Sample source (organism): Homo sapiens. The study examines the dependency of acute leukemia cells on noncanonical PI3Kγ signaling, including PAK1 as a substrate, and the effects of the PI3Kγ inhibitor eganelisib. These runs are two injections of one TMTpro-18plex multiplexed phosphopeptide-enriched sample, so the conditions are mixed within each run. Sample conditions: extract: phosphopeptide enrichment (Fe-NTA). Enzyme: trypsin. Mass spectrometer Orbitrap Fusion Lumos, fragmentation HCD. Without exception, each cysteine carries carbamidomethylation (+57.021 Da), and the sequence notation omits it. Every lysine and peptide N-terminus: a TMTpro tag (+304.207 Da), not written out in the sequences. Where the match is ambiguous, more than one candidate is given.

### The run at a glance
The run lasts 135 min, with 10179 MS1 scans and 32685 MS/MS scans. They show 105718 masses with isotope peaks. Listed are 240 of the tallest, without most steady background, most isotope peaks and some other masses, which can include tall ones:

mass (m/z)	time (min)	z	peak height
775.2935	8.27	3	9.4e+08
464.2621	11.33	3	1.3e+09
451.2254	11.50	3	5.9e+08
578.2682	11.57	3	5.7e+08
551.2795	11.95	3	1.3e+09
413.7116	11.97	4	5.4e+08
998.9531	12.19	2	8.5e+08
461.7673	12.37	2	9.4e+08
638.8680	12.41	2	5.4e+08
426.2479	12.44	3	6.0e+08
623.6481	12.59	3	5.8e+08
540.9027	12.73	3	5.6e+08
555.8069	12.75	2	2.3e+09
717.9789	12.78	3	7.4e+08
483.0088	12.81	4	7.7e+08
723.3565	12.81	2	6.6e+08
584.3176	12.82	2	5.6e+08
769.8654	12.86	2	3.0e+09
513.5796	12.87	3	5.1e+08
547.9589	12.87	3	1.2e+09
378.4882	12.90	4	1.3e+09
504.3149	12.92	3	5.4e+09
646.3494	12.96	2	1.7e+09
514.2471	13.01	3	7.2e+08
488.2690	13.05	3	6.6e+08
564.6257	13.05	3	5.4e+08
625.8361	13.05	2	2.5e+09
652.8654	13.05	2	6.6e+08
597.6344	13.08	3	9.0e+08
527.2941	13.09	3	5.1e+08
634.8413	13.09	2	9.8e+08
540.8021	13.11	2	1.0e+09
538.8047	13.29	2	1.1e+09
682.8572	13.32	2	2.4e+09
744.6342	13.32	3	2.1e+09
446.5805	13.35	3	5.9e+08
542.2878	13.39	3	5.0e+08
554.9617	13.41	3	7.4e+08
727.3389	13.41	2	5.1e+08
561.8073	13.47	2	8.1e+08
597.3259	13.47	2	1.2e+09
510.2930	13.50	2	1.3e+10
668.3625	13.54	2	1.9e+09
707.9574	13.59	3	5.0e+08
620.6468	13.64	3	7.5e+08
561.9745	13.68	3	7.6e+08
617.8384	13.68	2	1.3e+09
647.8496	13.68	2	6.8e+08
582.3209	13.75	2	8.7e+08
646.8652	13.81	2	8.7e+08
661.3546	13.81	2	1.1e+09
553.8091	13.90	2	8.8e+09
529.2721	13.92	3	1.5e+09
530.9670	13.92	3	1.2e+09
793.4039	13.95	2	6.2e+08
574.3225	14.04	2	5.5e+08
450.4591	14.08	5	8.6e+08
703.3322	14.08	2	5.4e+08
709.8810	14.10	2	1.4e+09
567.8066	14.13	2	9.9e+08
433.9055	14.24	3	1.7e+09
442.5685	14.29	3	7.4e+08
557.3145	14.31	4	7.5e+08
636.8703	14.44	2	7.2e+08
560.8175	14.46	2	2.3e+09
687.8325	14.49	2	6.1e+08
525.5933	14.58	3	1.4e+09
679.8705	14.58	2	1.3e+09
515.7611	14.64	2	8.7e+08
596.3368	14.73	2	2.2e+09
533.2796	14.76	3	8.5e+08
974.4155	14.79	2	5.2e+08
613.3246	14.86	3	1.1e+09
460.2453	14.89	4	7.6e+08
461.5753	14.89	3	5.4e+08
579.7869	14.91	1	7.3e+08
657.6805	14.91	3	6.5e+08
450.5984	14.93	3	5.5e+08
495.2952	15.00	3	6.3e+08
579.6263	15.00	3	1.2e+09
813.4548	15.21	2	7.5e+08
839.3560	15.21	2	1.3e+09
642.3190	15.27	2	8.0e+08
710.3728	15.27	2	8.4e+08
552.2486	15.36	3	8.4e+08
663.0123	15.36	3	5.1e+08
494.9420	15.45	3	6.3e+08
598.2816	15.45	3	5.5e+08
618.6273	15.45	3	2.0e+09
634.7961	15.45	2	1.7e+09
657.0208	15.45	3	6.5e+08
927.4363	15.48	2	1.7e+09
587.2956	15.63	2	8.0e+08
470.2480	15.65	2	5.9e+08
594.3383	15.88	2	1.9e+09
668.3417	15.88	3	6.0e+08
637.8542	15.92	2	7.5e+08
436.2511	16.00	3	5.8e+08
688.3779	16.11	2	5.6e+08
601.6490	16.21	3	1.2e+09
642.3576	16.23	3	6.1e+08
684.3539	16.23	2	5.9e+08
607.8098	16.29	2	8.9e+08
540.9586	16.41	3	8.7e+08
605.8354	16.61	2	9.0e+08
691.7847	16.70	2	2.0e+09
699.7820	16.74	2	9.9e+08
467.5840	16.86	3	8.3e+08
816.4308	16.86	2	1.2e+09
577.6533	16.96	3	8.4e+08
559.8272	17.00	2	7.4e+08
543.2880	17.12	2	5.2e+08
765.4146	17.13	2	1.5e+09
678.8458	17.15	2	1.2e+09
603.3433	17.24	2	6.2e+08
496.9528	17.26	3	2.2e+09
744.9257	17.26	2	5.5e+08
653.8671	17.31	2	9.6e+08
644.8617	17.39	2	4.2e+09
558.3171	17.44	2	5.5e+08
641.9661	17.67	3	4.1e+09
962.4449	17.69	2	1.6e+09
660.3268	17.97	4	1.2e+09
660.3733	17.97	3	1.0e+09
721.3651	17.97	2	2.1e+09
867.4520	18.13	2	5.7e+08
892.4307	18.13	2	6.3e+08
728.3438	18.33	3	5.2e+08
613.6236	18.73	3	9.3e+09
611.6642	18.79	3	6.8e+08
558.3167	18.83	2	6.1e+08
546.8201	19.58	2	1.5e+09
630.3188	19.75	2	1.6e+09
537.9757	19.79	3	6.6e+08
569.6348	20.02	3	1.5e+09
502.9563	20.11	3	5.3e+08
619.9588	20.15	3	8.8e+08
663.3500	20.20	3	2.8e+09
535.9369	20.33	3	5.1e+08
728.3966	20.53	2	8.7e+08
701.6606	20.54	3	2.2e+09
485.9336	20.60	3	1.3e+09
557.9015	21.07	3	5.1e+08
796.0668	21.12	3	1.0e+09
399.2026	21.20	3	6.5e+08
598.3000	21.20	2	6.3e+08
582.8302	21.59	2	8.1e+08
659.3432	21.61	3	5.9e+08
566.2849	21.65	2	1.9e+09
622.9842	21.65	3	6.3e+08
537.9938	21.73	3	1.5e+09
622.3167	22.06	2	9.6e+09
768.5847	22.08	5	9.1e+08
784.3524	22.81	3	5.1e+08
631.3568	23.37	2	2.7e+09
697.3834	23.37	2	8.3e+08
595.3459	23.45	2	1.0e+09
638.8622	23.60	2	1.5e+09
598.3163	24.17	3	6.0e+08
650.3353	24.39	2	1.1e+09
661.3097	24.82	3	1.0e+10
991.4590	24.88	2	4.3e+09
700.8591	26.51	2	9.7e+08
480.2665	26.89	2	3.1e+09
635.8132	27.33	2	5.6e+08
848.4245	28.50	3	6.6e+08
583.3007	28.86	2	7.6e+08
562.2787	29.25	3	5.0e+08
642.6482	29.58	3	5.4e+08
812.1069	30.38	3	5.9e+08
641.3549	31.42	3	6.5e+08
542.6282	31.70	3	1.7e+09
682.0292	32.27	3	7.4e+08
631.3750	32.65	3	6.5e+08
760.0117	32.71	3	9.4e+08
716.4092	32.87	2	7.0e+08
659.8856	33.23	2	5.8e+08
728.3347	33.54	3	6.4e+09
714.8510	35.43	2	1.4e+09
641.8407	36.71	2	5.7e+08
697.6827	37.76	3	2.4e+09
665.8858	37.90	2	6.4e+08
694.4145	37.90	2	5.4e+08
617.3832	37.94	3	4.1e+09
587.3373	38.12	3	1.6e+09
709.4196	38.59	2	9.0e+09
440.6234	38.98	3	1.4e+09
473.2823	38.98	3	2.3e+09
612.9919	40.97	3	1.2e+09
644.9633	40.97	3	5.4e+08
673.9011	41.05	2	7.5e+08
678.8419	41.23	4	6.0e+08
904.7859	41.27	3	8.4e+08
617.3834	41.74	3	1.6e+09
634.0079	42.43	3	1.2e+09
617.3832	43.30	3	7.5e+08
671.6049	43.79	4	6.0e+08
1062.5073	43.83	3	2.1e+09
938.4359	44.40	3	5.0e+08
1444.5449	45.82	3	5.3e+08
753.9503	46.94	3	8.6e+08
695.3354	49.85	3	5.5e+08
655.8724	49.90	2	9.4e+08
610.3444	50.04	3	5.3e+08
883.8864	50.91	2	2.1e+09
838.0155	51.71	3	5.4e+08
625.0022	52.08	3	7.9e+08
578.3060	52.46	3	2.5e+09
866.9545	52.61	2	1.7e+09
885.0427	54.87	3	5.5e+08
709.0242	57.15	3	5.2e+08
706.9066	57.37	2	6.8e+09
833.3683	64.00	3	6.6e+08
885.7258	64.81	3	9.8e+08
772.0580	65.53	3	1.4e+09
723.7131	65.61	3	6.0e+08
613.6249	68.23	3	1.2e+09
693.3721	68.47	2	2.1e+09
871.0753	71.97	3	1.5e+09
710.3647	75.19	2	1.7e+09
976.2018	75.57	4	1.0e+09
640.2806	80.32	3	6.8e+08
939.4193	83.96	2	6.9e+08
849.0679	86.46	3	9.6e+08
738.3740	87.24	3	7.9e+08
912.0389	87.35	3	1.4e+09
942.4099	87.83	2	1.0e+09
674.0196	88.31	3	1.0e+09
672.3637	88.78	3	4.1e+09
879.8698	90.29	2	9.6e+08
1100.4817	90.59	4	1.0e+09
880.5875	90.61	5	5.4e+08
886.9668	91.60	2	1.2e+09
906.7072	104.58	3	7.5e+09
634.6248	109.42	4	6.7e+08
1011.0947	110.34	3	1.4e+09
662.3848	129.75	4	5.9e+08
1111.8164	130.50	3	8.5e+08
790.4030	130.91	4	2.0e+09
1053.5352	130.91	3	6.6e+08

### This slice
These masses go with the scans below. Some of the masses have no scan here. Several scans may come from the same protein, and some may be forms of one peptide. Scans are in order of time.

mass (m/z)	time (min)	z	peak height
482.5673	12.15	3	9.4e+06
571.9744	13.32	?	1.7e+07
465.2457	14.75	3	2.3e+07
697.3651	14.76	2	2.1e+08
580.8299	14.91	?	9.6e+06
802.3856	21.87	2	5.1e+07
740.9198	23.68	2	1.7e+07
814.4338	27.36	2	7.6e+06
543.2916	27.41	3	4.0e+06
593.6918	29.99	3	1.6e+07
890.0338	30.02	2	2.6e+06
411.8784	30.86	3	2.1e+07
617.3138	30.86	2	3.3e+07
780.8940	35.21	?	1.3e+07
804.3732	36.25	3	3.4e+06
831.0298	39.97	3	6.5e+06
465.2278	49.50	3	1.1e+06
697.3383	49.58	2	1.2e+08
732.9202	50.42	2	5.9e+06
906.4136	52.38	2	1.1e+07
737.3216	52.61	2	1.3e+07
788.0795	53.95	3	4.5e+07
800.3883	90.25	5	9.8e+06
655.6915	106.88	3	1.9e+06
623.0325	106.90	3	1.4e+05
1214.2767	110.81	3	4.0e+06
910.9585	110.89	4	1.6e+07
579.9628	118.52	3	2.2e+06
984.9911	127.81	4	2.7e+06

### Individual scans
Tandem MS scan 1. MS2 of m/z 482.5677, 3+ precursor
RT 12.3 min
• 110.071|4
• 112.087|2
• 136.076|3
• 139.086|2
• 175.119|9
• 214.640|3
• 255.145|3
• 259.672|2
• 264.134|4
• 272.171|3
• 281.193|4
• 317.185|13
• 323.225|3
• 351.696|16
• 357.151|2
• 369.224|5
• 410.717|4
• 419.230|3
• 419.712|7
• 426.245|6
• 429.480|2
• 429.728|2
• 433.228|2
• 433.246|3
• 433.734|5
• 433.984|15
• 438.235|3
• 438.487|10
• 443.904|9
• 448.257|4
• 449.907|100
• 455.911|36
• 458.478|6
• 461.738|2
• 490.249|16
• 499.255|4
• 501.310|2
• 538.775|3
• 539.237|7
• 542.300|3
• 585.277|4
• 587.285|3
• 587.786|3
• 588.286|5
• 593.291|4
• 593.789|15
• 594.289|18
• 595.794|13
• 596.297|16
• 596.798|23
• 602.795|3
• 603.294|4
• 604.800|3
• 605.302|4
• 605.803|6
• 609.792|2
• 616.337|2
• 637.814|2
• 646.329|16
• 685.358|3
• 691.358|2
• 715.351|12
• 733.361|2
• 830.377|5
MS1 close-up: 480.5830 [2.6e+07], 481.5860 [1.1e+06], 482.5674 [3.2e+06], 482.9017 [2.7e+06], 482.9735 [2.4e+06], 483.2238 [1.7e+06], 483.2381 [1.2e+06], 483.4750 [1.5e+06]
Ranked matches: {"GRDS(ph)YGGPPR": "almost certain"}
Protein: RNA-binding motif protein, X chromosome (RBMX, P38159) (or a close relative)
Peak annotations: 175.119: y1, 272.171: y2, 369.224: y3, 426.245: y4, 646.329: y6, 259.672: b2(2+), 317.185: b3(2+), 539.237: b7(2+), 255.145: y2-NH3, 715.351: y7-H3PO4, 830.377: y8-H3PO4, 501.310: b2-NH3, 616.337: b3-NH3, 351.696: b4-H3PO4(2+), 433.228: b5-H3PO4(2+), 461.738: b6-H3PO4(2+), 490.249: b7-H3PO4(2+), 538.775: b8-H3PO4(2+), 449.907: prec-H3PO4(3+), 112.087: imm. R-NH3, 136.076: imm. Y

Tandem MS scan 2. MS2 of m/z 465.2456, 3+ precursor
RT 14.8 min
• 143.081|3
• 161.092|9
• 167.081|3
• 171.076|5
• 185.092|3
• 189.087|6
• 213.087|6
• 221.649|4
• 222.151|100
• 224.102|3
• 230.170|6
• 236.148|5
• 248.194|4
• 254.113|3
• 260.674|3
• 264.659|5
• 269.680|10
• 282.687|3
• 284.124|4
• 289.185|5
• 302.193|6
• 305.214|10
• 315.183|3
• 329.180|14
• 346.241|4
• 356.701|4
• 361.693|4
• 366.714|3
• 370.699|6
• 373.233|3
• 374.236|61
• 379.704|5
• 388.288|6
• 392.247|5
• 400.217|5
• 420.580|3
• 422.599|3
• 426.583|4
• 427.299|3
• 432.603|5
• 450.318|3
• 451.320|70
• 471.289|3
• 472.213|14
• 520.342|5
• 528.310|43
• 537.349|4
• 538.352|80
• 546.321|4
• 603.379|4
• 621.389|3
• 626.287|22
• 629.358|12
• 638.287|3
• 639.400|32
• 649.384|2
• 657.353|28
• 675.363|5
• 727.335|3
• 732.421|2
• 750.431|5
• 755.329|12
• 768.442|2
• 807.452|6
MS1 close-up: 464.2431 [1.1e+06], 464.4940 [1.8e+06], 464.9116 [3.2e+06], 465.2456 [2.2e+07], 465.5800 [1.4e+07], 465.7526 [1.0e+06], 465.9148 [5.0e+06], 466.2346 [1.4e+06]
Ranked matches: {"S(ph)PGETSK": "highly likely"}
Protein: NSFL1 cofactor p47 (NSFL1C, Q9UNZ2)
Peak annotations: 451.320: y1, 538.352: y2, 269.680: y2(2+), 639.400: y3, 768.442: y4, 472.213: b1, 626.287: b3, 755.329: b4, 520.342: y2-H2O, 260.674: y2-H2O(2+), 621.389: y3-H2O, 750.431: y4-H2O, 807.452: y5-H2O, 471.289: b2-H3PO4, 528.310: b3-H3PO4, 657.353: b4-H3PO4, 727.335: a4, 161.092: internal TS-CO, 171.076: internal TS-H2O, 189.087: internal TS, 284.124: internal PGE, 305.214: cleaved tag

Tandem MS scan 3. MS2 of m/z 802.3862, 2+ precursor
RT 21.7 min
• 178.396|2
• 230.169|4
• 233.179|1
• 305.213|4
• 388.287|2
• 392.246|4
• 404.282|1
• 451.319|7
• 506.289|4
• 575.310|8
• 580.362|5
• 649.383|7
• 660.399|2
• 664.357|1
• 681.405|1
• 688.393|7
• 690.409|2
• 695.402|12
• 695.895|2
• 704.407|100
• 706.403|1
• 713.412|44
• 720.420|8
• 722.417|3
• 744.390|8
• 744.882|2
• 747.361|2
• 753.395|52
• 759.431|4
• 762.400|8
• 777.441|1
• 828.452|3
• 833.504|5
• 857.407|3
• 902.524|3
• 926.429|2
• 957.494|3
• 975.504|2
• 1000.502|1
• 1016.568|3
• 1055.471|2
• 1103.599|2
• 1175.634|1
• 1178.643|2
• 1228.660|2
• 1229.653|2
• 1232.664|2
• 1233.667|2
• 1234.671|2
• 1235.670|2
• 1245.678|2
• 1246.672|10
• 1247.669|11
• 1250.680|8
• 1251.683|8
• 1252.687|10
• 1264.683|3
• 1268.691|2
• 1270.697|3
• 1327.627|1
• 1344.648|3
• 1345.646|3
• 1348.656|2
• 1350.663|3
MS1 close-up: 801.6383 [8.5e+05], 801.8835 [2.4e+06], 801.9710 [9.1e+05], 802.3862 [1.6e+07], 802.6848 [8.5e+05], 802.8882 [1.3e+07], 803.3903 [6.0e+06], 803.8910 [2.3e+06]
Ranked matches: {"SNS(ph)LAS(ph)EK": "almost certain"}
Protein: TBC1 domain family member 4 (TBC1D4, O60343)
Peak annotations: 451.319: y1, 580.362: y2, 747.361: y3, 392.246: b1, 506.289: b2, 857.407: b5, 649.383: y3-H3PO4, 720.420: y4-H3PO4, 833.504: y5-H3PO4, 1000.502: y6-H3PO4, 575.310: b3-H3PO4, 688.393: b4-H3PO4, 759.431: b5-H3PO4, 926.429: b6-H3PO4, 1055.471: b7-H3PO4, 753.395: prec-H3PO4(2+), 305.213: cleaved tag

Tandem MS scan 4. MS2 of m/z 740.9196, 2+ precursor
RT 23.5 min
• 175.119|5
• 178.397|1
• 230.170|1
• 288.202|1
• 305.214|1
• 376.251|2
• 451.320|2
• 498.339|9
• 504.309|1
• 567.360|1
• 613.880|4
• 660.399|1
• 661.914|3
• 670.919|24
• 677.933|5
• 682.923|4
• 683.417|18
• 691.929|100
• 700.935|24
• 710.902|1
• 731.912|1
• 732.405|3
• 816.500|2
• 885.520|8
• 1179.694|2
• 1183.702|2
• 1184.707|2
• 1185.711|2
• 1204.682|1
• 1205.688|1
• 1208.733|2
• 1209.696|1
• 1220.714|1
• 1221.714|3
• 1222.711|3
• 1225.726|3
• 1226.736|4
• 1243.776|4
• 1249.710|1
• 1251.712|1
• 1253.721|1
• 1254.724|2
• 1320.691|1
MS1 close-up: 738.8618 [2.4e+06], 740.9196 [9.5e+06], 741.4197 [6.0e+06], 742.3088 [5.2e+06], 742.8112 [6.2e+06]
Ranked matches: {"AQGVRS(ph)PLLR": "almost certain"}
Protein: TBC1 domain family member 4 (TBC1D4, O60343)
Peak annotations: 175.119: y1, 288.202: y2, 498.339: y4, 376.251: b1, 504.309: b2, 660.399: b4, 816.500: b5, 567.360: y5-H3PO4, 885.520: b6-H3PO4, 1208.733: b9-H3PO4, 691.929: prec-H3PO4(2+), 731.912: prec-H2O(2+), 732.405: prec-NH3(2+), 305.214: cleaved tag

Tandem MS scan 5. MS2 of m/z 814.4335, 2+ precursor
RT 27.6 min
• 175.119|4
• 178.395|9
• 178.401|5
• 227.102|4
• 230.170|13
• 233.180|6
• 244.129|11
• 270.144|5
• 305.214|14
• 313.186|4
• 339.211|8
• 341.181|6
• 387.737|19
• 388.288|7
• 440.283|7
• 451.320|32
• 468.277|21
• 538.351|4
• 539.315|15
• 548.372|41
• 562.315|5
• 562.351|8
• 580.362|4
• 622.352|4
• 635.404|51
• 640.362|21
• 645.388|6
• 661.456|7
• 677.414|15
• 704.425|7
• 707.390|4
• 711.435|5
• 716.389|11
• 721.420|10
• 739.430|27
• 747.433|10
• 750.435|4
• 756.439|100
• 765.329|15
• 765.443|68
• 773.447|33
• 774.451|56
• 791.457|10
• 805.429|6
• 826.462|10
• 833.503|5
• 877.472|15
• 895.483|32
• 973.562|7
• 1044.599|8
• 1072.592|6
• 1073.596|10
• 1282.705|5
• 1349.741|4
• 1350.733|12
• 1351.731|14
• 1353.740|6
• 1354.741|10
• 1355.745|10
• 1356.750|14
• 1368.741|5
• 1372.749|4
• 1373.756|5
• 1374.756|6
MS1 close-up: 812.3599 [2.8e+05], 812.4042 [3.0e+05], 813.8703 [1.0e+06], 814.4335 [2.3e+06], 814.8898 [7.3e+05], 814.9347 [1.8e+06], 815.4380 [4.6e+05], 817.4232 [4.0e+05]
Ranked matches: {"YATVSS(ph)PSK": "almost certain"}
Protein: OTU domain-containing protein 4 (OTUD4, Q01804)
Peak annotations: 451.320: y1, 538.351: y2, 635.404: y3, 468.277: b1, 539.315: b2, 640.362: b3, 739.430: b4, 826.462: b5, 704.425: y4-H3PO4, 791.457: y5-H3PO4, 622.352: b3-H2O, 721.420: b4-H2O, 895.483: b6-H3PO4, 440.283: a1, 711.435: a4, 765.443: prec-H3PO4(2+), 805.429: prec-H2O(2+), 305.214: cleaved tag

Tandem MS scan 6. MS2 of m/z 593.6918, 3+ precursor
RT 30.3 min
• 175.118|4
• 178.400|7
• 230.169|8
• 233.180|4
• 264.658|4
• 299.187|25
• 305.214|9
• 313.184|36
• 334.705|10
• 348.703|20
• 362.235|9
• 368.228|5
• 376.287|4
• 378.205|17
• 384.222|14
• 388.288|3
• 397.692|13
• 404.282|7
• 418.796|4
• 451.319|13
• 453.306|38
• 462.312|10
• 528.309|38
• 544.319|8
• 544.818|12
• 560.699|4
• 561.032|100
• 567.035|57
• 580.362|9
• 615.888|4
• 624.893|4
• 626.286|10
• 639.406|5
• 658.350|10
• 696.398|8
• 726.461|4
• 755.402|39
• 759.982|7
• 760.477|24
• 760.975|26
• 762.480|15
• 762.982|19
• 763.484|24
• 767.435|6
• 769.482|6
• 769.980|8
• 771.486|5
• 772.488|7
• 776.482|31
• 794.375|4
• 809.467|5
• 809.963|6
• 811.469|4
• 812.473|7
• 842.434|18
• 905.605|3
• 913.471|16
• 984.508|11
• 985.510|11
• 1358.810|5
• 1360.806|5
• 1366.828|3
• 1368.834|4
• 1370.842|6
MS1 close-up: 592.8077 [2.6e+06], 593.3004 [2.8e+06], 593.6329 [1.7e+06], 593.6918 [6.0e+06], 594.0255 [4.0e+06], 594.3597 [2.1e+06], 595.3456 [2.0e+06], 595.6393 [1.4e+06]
Ranked matches: {"VKS(ph)PVEK": "almost certain"}
Protein: RAD51-associated protein 1 (RAD51AP1, Q96B01)
Peak annotations: 451.319: y1, 580.362: y2, 776.482: y4, 404.282: b1, 418.796: b2(2+), 639.406: y6-H3PO4(2+), 905.605: b3-H3PO4, 453.306: b3-H3PO4(2+), 615.888: b6-H3PO4(2+), 376.287: a1, 561.032: prec-H3PO4(3+), 305.214: cleaved tag

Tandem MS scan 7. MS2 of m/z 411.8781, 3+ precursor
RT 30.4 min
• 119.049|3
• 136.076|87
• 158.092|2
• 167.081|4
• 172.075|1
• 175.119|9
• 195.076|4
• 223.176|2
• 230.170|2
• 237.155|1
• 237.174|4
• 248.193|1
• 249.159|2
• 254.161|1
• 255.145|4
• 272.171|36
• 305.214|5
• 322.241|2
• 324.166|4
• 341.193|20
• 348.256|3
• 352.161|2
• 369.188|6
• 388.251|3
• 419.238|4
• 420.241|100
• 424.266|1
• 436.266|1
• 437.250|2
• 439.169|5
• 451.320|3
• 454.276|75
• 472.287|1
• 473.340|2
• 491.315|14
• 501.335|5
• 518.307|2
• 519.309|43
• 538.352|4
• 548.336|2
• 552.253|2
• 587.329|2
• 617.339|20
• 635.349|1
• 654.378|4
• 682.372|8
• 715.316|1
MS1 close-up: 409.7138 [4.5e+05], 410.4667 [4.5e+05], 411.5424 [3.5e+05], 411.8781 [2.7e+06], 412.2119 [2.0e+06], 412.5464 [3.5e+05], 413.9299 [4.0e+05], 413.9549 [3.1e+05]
Ranked matches: {"DVYLS(ph)PR": "almost certain"}
Protein: RNA-binding motif protein, X chromosome (RBMX, P38159) (or a close relative)
Peak annotations: 175.119: y1, 272.171: y2, 439.169: y3, 552.253: y4, 715.316: y5, 420.241: b1, 519.309: b2, 682.372: b3, 158.092: y1-NH3, 254.161: y2-H2O, 255.145: y2-NH3, 341.193: y3-H3PO4, 454.276: y4-H3PO4, 617.339: y5-H3PO4, 491.315: a2, 654.378: a3, 136.076: imm. Y, 305.214: cleaved tag

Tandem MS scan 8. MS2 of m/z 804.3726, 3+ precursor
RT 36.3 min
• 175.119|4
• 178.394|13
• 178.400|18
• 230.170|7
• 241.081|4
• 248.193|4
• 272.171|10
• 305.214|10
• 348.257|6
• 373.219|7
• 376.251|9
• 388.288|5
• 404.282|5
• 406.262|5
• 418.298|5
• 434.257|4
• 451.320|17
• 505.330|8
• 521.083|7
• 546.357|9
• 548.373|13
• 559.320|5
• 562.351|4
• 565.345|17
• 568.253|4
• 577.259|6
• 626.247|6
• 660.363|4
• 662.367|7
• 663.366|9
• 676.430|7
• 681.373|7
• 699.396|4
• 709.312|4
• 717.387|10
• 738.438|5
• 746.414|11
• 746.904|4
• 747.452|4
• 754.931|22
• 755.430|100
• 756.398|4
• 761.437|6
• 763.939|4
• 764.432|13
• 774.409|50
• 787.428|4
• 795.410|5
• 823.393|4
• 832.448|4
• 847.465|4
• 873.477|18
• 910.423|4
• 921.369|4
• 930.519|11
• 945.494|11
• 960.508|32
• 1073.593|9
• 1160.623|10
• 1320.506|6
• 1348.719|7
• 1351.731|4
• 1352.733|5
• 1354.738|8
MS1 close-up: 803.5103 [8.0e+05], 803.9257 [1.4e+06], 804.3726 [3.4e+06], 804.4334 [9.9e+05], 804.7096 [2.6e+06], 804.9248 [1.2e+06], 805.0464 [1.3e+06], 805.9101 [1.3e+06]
Ranked matches: {"TSSTCS(ph)NESLSVGGTSVTPR": "about even", "TS(ph)STCSNESLSVGGTSVTPR": "less likely", "TSS(ph)TCSNESLSVGGTSVTPR": "less likely", "TSST(ph)CSNESLSVGGTSVTPR": "less likely"}
The peaks do not settle the modification site.
Protein: TBC1 domain family member 4 (TBC1D4, O60343)
Peak annotations (first sequence): 175.119: y1, 272.171: y2, 373.219: y3, 559.320: y5, 660.363: y6, 717.387: y7, 774.409: y8, 873.477: y9, 960.508: y10, 1073.593: y11, 1160.623: y12, 406.262: b1, 681.373: b4, 756.398: y8-H2O, 663.366: b4-H2O, 823.393: b5-H2O, 910.423: b6-H3PO4, 1320.506: b9-H2O, 305.214: cleaved tag

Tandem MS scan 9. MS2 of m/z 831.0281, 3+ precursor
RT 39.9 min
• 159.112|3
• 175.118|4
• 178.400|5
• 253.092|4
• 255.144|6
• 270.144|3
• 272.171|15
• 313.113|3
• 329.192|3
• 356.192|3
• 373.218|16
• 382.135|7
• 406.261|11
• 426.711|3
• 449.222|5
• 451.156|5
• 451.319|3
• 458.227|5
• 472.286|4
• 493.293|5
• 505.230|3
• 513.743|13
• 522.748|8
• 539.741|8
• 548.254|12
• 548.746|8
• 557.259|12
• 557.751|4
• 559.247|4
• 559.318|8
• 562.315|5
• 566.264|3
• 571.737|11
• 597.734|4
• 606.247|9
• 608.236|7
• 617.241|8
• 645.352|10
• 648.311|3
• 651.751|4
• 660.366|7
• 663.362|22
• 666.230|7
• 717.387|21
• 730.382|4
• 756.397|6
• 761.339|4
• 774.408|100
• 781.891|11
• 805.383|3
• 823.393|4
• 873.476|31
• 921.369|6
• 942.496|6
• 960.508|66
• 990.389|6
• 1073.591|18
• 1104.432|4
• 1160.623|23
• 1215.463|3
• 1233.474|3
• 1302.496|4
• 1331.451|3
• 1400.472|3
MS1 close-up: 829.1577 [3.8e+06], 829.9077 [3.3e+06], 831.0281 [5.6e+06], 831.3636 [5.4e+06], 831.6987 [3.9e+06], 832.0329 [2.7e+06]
Ranked matches: {"TSS(ph)TCS(ph)NESLSVGGTSVTPR": "highly likely", "TSST(ph)CS(ph)NESLSVGGTSVTPR": "less likely"}
The peaks do not settle the modification site.
Protein: TBC1 domain family member 4 (TBC1D4, O60343)
Peak annotations (first sequence): 175.118: y1, 272.171: y2, 373.218: y3, 472.286: y4, 559.318: y5, 660.366: y6, 717.387: y7, 774.408: y8, 873.476: y9, 960.508: y10, 1073.591: y11, 1160.623: y12, 406.261: b1, 493.293: b2, 761.339: b4, 921.369: b5, 1331.451: b8, 255.144: y2-NH3, 356.192: y3-NH3, 756.397: y8-H2O, 942.496: y10-H2O, 562.315: b3-H3PO4, 663.362: b4-H3PO4, 823.393: b5-H3PO4, 990.389: b6-H3PO4, 1104.432: b7-H3PO4, 1233.474: b8-H3PO4, 1400.472: b9-H2O

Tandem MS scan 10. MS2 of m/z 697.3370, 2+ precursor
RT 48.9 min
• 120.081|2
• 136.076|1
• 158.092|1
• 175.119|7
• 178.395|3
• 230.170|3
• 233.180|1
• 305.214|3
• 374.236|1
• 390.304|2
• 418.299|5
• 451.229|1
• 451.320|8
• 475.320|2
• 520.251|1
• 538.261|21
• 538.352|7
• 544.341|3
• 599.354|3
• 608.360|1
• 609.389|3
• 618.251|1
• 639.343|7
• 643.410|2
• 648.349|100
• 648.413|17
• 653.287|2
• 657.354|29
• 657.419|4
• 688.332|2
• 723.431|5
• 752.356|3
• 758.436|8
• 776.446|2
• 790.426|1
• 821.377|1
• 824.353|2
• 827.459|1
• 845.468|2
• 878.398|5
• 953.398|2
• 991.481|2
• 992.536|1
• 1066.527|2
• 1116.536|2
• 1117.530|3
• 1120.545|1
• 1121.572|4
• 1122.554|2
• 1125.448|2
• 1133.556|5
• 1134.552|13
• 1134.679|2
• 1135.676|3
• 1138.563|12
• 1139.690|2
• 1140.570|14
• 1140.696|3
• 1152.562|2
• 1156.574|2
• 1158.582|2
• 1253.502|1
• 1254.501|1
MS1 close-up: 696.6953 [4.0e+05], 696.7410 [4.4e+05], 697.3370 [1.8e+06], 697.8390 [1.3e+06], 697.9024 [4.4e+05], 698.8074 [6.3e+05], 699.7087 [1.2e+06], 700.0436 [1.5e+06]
Ranked matches: {"LGS(ph)VDSFER": "almost certain"}
Protein: TBC1 domain family member 4 (TBC1D4, O60343)
Peak annotations: 175.119: y1, 451.229: y3, 538.261: y4, 653.287: y5, 752.356: y6, 418.299: b1, 475.320: b2, 158.092: y1-NH3, 520.251: y4-H2O, 821.377: y7-H3PO4, 878.398: y8-H3PO4, 544.341: b3-H3PO4, 643.410: b4-H3PO4, 758.436: b5-H3PO4, 845.468: b6-H3PO4, 992.536: b7-H3PO4, 1121.572: b8-H3PO4, 390.304: a1, 648.349: prec-H3PO4(2+), 688.332: prec-H2O(2+), 120.081: imm. F, 305.214: cleaved tag

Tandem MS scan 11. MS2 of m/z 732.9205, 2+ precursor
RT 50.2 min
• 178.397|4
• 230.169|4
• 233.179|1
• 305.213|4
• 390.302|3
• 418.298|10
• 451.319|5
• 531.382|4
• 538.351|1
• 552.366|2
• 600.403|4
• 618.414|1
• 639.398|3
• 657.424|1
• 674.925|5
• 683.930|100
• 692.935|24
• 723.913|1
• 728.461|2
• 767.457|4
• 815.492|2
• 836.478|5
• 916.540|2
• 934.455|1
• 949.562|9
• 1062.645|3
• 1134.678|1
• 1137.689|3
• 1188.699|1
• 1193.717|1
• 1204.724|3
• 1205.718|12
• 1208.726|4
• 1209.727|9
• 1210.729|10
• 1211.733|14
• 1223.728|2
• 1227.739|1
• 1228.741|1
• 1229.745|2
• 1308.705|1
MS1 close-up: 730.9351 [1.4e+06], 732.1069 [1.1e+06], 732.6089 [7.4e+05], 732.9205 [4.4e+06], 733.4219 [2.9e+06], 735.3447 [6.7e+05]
Ranked matches: {"LLS(ph)GASTK": "almost certain"}
Protein: E3 ubiquitin-protein ligase SH3RF1 (SH3RF1, Q7Z6J0)
Peak annotations: 451.319: y1, 552.366: y2, 639.398: y3, 767.457: y5, 934.455: y6, 418.298: b1, 531.382: b2, 836.478: y6-H3PO4, 949.562: y7-H3PO4, 600.403: b3-H3PO4, 657.424: b4-H3PO4, 728.461: b5-H3PO4, 815.492: b6-H3PO4, 916.540: b7-H3PO4, 390.302: a1, 683.930: prec-H3PO4(2+), 723.913: prec-H2O(2+), 305.213: cleaved tag

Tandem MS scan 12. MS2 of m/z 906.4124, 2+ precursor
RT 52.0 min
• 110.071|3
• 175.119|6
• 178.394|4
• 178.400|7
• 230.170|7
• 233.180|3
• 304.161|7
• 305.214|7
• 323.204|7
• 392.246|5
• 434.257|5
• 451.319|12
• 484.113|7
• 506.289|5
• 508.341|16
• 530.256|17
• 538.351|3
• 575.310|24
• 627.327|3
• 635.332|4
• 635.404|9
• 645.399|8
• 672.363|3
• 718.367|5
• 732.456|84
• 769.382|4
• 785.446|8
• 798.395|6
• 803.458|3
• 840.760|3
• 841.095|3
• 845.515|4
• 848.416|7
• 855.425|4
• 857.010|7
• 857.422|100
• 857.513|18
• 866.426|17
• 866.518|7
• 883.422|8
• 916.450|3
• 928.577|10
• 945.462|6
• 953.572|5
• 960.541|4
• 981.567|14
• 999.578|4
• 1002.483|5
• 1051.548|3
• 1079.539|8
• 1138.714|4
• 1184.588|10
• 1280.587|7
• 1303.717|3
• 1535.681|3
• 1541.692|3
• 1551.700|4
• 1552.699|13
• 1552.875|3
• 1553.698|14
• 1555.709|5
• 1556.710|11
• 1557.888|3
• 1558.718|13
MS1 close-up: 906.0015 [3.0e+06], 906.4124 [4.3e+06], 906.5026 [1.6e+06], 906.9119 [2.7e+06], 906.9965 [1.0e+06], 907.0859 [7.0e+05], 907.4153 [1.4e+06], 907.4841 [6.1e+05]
Ranked matches: {"ESNYFGLS(ph)PEER": "almost certain"}
Protein: OTU domain-containing protein 4 (OTUD4, Q01804)
Peak annotations: 175.119: y1, 304.161: y2, 530.256: y4, 434.257: b1, 635.332: b3, 798.395: b4, 945.462: b5, 1002.483: b6, 769.382: y7-H3PO4, 916.450: y8-H3PO4, 1280.587: y11-H3PO4, 1184.588: b8-H3PO4, 857.422: prec-H3PO4(2+), 305.214: cleaved tag

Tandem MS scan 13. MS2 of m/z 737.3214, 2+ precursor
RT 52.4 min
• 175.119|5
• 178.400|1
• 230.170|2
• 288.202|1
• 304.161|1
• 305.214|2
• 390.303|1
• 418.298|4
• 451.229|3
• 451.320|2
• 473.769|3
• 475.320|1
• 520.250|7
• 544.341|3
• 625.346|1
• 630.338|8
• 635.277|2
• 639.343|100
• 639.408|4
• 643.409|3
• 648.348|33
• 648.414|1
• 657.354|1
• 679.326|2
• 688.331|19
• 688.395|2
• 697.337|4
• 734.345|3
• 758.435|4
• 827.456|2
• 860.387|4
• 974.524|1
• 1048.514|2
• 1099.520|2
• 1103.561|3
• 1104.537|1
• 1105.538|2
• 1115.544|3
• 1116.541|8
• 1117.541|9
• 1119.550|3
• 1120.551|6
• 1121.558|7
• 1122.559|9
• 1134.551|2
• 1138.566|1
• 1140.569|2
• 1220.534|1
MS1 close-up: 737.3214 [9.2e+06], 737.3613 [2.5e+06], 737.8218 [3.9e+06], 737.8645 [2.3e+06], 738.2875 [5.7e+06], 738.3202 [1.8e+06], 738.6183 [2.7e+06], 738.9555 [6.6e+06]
Against scan 10, the neutral mass is about 79.97 Da heavier. Recurring here: that scan's b1, b2, y1 and y3.
Ranked matches: {"LGS(ph)VDS(ph)FER": "almost certain"}
Protein: TBC1 domain family member 4 (TBC1D4, O60343)
Peak annotations: 175.119: y1, 304.161: y2, 451.229: y3, 418.298: b1, 475.320: b2, 520.250: y4-H3PO4, 635.277: y5-H3PO4, 734.345: y6-H3PO4, 544.341: b3-H3PO4, 643.409: b4-H3PO4, 758.435: b5-H3PO4, 390.303: a1, 688.331: prec-H3PO4(2+), 305.214: cleaved tag

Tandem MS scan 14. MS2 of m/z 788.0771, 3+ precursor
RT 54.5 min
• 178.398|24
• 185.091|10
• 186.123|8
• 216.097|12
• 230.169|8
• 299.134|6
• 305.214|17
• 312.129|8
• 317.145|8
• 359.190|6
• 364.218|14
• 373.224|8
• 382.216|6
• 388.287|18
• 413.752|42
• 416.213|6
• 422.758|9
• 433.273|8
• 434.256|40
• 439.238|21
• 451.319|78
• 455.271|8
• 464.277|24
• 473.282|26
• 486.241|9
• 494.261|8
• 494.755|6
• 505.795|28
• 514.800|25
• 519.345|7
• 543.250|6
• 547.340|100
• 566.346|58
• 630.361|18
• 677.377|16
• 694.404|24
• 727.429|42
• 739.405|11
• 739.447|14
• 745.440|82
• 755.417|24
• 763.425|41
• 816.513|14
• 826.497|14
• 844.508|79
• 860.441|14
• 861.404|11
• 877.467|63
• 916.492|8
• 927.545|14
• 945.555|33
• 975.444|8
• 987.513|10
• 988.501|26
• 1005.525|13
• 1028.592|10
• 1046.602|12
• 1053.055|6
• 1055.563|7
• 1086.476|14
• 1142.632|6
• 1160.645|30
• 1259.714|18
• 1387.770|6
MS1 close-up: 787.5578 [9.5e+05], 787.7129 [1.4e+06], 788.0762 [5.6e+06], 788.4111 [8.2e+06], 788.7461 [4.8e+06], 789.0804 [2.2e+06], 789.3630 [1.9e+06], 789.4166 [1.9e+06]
Ranked matches: {"ELPTVTTNVQNS(ph)QDK": "almost certain"}
Protein: RAD51-associated protein 1 (RAD51AP1, Q96B01)
Peak annotations: 451.319: y1, 566.346: y2, 694.404: y3, 861.404: y4, 975.444: y5, 434.256: b1, 547.340: b2, 745.440: b4, 844.508: b5, 945.555: b6, 1046.602: b7, 1160.645: b8, 1259.714: b9, 1387.770: b10, 677.377: y3-NH3, 763.425: y4-H3PO4, 382.216: y4-H3PO4(2+), 877.467: y5-H3PO4, 439.238: y5-H3PO4(2+), 1005.525: y6-H3PO4, 1086.476: y6-NH3, 543.250: y6-H2O(2+), 727.429: b4-H2O, 826.497: b5-H2O, 927.545: b6-H2O, 1028.592: b7-H2O, 1142.632: b8-H2O, 519.345: a2, 816.513: a5, 755.417: prec-H3PO4(3+), 216.097: internal TN, 299.134: internal TTN-H2O, 317.145: internal TTN, 416.213: internal VTTN, 305.214: cleaved tag

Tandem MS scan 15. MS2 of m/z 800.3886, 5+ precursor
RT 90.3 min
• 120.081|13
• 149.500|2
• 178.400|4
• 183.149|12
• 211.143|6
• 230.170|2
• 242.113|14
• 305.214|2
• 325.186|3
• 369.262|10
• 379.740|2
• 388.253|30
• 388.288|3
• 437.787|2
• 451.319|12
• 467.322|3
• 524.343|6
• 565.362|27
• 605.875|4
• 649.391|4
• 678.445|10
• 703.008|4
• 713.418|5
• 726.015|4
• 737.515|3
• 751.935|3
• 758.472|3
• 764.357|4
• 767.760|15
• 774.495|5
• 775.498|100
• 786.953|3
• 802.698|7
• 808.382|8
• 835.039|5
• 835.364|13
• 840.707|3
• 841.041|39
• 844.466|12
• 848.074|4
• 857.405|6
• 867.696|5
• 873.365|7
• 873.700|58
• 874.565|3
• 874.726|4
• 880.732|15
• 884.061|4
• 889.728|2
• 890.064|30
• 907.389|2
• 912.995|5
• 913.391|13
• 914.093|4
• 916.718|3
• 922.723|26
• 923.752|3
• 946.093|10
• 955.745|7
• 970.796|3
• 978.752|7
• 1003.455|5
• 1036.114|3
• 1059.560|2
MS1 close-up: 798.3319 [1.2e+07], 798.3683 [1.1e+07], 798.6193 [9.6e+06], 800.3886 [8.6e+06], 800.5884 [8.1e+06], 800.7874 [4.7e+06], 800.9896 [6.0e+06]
Ranked matches: {"KPVNYSQFDHSDS(ph)DDDFVS(ph)ATVPLNK": "less likely", "KPVNYSQFDHS(ph)DSDDDFVS(ph)ATVPLNK": "less likely", "KPVNYSQFDHS(ph)DS(ph)DDDFVSATVPLNK": "less likely", "KPVNYSQFDHSDSDDDFVS(ph)AT(ph)VPLNK": "less likely"}
The peaks do not settle the modification site.
Protein: RAD51-associated protein 1 (RAD51AP1, Q96B01)
Peak annotations (first sequence): 451.319: y1, 565.362: y2, 678.445: y3, 775.498: y4, 388.253: y4(2+), 874.565: y5, 437.787: y5(2+), 737.515: b1, 369.262: b1(2+), 467.322: b3(2+), 524.343: b4(2+), 605.875: b5(2+), 649.391: b6(2+), 713.418: b7(2+), 786.953: b8(2+), 844.466: b9(2+), 912.995: b10(2+), 758.472: y4-NH3, 379.740: y4-NH3(2+), 183.149: internal PL-CO, 211.143: internal PL, 325.186: internal PLN, 120.081: imm. F, 305.214: cleaved tag

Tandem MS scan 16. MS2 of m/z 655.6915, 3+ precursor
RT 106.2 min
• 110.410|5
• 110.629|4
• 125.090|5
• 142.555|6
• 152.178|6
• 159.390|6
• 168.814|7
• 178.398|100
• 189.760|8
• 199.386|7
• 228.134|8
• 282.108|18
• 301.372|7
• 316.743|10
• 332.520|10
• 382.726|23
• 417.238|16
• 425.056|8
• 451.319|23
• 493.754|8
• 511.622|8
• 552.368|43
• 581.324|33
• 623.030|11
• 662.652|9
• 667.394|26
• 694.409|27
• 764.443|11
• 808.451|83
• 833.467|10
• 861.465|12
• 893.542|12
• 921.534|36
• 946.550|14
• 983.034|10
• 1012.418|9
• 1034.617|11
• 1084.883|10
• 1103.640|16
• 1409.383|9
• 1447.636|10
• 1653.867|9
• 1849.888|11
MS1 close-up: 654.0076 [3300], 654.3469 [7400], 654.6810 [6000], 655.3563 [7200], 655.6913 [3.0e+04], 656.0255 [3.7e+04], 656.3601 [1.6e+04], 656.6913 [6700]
Ranked matches: {"FEINLIS(ph)PDTK": "almost certain"}
Protein: TBC1 domain family member 4 (TBC1D4, O60343)
Peak annotations: 451.319: y1, 552.368: y2, 667.394: y3, 764.443: y4, 382.726: y4(2+), 581.324: b2, 694.409: b3, 808.451: b4, 921.534: b5, 1034.617: b6, 833.467: y5-H3PO4, 417.238: y5-H3PO4(2+), 946.550: y6-H3PO4, 1103.640: b7-H3PO4, 893.542: a5, 623.030: prec-H3PO4(3+), 983.034: prec(2+), 228.134: internal IN

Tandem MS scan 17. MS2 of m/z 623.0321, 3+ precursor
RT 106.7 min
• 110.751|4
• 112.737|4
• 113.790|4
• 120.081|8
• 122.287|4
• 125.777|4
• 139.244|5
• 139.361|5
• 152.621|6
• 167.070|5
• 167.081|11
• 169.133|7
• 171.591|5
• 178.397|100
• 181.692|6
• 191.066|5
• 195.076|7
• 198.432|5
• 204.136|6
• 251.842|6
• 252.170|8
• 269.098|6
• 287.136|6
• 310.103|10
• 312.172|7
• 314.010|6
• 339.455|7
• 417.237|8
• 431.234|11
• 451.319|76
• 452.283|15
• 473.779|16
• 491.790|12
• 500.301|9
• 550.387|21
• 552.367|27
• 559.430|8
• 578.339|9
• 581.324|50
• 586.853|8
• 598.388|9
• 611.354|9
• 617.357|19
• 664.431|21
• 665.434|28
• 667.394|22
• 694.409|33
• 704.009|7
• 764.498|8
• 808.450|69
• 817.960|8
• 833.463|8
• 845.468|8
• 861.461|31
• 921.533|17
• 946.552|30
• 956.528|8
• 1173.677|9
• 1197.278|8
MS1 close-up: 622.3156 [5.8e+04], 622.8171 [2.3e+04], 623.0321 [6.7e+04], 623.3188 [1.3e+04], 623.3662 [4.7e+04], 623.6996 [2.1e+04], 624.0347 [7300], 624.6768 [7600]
Compared with scan 16, the neutral mass is about 97.98 Da lighter. Shared peaks include that scan's b2, b3, b4, b5, y1, y2 and y3.
Ranked matches: {"FEINLIS(-h2o)PDTK": "highly likely"}
Protein: TBC1 domain family member 4 (TBC1D4, O60343)
Peak annotations: 451.319: y1, 552.367: y2, 667.394: y3, 833.463: y5, 417.237: y5(2+), 946.552: y6, 473.779: y6(2+), 1173.677: y8, 452.283: b1, 581.324: b2, 694.409: b3, 808.450: b4, 921.533: b5, 578.339: y8-H2O(2+), 617.357: prec-NH3(3+), 167.081: internal S(-h2o)P, 120.081: imm. F

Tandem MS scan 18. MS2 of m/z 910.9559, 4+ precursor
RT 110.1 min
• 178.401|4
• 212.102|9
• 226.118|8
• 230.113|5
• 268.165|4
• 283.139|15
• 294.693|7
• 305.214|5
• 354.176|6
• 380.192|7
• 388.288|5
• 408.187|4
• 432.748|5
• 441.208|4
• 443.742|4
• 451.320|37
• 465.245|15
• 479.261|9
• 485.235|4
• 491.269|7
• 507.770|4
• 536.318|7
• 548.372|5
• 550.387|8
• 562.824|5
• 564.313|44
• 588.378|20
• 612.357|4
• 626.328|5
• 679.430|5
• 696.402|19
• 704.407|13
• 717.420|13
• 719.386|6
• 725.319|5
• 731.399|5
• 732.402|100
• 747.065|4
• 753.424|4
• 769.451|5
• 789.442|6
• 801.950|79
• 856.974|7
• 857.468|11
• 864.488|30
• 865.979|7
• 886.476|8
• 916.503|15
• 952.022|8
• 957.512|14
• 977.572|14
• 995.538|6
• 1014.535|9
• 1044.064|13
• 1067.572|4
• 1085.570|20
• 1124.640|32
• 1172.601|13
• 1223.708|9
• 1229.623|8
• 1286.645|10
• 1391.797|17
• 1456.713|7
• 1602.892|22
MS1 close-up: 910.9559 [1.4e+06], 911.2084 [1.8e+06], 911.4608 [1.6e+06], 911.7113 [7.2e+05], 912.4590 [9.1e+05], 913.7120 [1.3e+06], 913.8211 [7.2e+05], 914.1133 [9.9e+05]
Ranked matches: {"CVPAPGAGASGGTS(ph)PSATQPNPAVFIFEHK": "highly likely", "CVPAPGAGASGGT(ph)SPSATQPNPAVFIFEHK": "less likely"}
The peaks do not settle the modification site.
Protein: TBC1 domain family member 4 (TBC1D4, O60343)
Peak annotations (first sequence): 451.320: y1, 588.378: y2, 294.693: y2(2+), 717.420: y3, 864.488: y4, 432.748: y4(2+), 977.572: y5, 1124.640: y6, 562.824: y6(2+), 1223.708: y7, 612.357: y7(2+), 1391.797: y9, 696.402: y9(2+), 753.424: y10(2+), 1602.892: y11, 801.950: y11(2+), 865.979: y12(2+), 916.503: y13(2+), 952.022: y14(2+), 995.538: y15(2+), 1044.064: y16(2+), 465.245: b1, 564.313: b2, 732.402: b4, 886.476: b6, 957.512: b7, 1014.535: b8, 1085.570: b9, 1172.601: b10, 1229.623: b11, 1286.645: b12, 856.974: y12-H2O(2+), 857.468: y12-NH3(2+), 1456.713: b14-H3PO4, 536.318: a2, 704.407: a4, 212.102: internal PN, 226.118: internal QP, 230.113: internal TQ, 268.165: internal VPA, 283.139: internal NPA, 354.176: internal PGAGA, 380.192: internal PNPA, 441.208: internal TQPN, 479.261: internal PNPAV, 485.235: internal PSATQ, 626.328: internal PNPAVF, 305.214: cleaved tag

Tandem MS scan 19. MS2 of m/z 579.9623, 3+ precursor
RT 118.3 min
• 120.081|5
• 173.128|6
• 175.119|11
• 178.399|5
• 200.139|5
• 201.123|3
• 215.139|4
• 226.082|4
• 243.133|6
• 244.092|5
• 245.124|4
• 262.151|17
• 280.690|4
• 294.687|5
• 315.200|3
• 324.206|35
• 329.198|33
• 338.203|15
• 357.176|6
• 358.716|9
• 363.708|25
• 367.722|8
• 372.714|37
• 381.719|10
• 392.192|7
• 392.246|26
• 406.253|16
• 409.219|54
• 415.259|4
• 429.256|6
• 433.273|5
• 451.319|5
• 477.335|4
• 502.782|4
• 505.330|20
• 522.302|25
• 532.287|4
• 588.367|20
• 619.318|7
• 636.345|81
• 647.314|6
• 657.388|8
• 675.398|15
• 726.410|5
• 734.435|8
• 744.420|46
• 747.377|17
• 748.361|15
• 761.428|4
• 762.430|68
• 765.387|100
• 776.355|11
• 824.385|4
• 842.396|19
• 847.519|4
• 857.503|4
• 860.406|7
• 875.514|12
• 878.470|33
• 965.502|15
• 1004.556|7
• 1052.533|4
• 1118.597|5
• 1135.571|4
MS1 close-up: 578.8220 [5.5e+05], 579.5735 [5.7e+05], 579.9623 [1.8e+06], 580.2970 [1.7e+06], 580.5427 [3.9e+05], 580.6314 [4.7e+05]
Ranked matches: {"SLT(ph)SSLENIFSR": "almost certain"}
Protein: TBC1 domain family member 4 (TBC1D4, O60343)
Peak annotations: 175.119: y1, 262.151: y2, 409.219: y3, 522.302: y4, 636.345: y5, 765.387: y6, 878.470: y7, 965.502: y8, 1052.533: y9, 392.246: b1, 505.330: b2, 860.406: b5, 245.124: y2-NH3, 392.192: y3-NH3, 619.318: y5-NH3, 747.377: y6-H2O, 748.361: y6-NH3, 1135.571: y10-H3PO4, 588.367: b3-H3PO4, 675.398: b4-H3PO4, 762.430: b5-H3PO4, 842.396: b5-H2O, 875.514: b6-H3PO4, 1004.556: b7-H3PO4, 1118.597: b8-H3PO4, 477.335: a2, 173.128: internal SL-CO, 201.123: internal SL, 215.139: internal LE-CO, 226.082: internal EN-H2O, 243.133: internal LE, 244.092: internal EN, 357.176: internal LEN, 120.081: imm. F

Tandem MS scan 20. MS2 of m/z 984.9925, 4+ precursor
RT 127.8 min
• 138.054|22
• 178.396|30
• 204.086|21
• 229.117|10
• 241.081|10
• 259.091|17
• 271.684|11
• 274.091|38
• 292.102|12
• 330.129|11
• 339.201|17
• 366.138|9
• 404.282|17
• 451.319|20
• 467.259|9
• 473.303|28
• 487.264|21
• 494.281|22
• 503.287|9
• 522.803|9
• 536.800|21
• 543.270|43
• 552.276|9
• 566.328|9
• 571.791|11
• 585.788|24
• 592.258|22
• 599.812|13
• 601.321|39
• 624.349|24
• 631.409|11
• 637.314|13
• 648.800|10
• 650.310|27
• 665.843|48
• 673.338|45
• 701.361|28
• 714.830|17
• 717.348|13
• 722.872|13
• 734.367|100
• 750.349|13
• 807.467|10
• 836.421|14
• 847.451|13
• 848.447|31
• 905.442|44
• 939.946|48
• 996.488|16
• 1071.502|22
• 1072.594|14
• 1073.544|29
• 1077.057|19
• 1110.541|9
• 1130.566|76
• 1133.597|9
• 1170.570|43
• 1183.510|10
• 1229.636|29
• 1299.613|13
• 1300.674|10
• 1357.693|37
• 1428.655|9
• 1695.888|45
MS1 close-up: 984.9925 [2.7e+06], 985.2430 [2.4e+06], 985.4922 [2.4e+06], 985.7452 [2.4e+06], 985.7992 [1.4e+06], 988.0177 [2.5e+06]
Ranked matches: {"VS(ph)PPAS(ph)PTLEVELGSAELPLQGAVGPELPPGGGHGR": "highly likely"}
Protein: E3 ubiquitin-protein ligase SH3RF1 (SH3RF1, Q7Z6J0)
Peak annotations: 637.314: y7, 734.367: y8, 847.451: y9, 1073.544: y11, 1130.566: y12, 1229.636: y13, 1300.674: y14, 1357.693: y15, 1695.888: y18, 848.447: y18(2+), 1077.057: y23(2+), 1133.597: y24(2+), 404.282: b1, 836.421: b5, 717.348: y8-NH3, 473.303: b2-H3PO4, 905.442: b6-H3PO4, 1183.510: b8-H2O, 339.201: internal PLQ, 467.259: internal PLQGA, 566.328: internal PLQGAV

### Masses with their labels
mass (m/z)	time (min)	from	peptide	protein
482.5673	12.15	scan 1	GRDS(ph)YGGPPR	RBMX (or a close relative)
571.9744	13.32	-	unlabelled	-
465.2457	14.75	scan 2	S(ph)PGETSK	NSFL1C
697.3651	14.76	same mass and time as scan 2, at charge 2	S(ph)PGETSK	NSFL1C
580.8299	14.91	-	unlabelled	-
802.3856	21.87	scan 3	SNS(ph)LAS(ph)EK	TBC1D4
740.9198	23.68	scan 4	AQGVRS(ph)PLLR	TBC1D4
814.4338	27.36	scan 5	YATVSS(ph)PSK	OTUD4
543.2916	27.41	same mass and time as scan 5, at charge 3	YATVSS(ph)PSK	OTUD4
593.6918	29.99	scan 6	VKS(ph)PVEK	RAD51AP1
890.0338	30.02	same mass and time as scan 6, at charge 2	VKS(ph)PVEK	RAD51AP1
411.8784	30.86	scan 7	DVYLS(ph)PR	RBMX (or a close relative)
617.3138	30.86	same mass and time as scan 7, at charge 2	DVYLS(ph)PR	RBMX (or a close relative)
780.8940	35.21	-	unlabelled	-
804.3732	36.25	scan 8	TSSTCS(ph)NESLSVGGTSVTPR (site uncertain)	TBC1D4
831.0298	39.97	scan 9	TSS(ph)TCS(ph)NESLSVGGTSVTPR (site uncertain)	TBC1D4
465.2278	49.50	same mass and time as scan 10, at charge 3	LGS(ph)VDSFER	TBC1D4
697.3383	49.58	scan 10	LGS(ph)VDSFER	TBC1D4
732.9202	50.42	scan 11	LLS(ph)GASTK	SH3RF1
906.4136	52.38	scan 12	ESNYFGLS(ph)PEER	OTUD4
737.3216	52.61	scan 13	LGS(ph)VDS(ph)FER	TBC1D4
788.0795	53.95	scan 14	ELPTVTTNVQNS(ph)QDK	RAD51AP1
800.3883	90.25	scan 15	KPVNYSQFDHSDS(ph)DDDFVS(ph)ATVPLNK (site uncertain)	RAD51AP1
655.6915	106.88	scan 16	FEINLIS(ph)PDTK	TBC1D4
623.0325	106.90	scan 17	FEINLIS(-h2o)PDTK	TBC1D4
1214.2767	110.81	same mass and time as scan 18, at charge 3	CVPAPGAGASGGTS(ph)PSATQPNPAVFIFEHK (site uncertain)	TBC1D4
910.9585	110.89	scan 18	CVPAPGAGASGGTS(ph)PSATQPNPAVFIFEHK (site uncertain)	TBC1D4
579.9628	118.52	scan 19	SLT(ph)SSLENIFSR	TBC1D4
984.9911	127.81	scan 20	VS(ph)PPAS(ph)PTLEVELGSAELPLQGAVGPELPPGGGHGR	SH3RF1

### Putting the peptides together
- Scans 1 and 7: 2 peptides of RNA-binding motif protein, X chromosome (RBMX, P38159). These scans cover residues 186-195 and 204-210 of its 391 residues. Each could also come from a close relative.
- Scans 3, 4, 8, 9, 10, 13, 16, 17, 18 and 19: 7 peptides of TBC1 domain family member 4 (TBC1D4, O60343). These scans cover residues 93-122, 364-374, 566-577, 586-602, 661-670 and 749-768 of its 1298 residues.
- Scans 5 and 12: 2 peptides of OTU domain-containing protein 4 (OTUD4, Q01804). These scans cover residues 436-447 and 541-549 of its 1114 residues.
- Scans 6, 14 and 15: 3 peptides of RAD51-associated protein 1 (RAD51AP1, Q96B01). These scans cover residues 9-34, 109-123 and 239-245 of its 352 residues.
- Scans 11 and 20: 2 peptides of E3 ubiquitin-protein ligase SH3RF1 (SH3RF1, Q7Z6J0). These scans cover residues 722-729 and 734-769 of its 888 residues.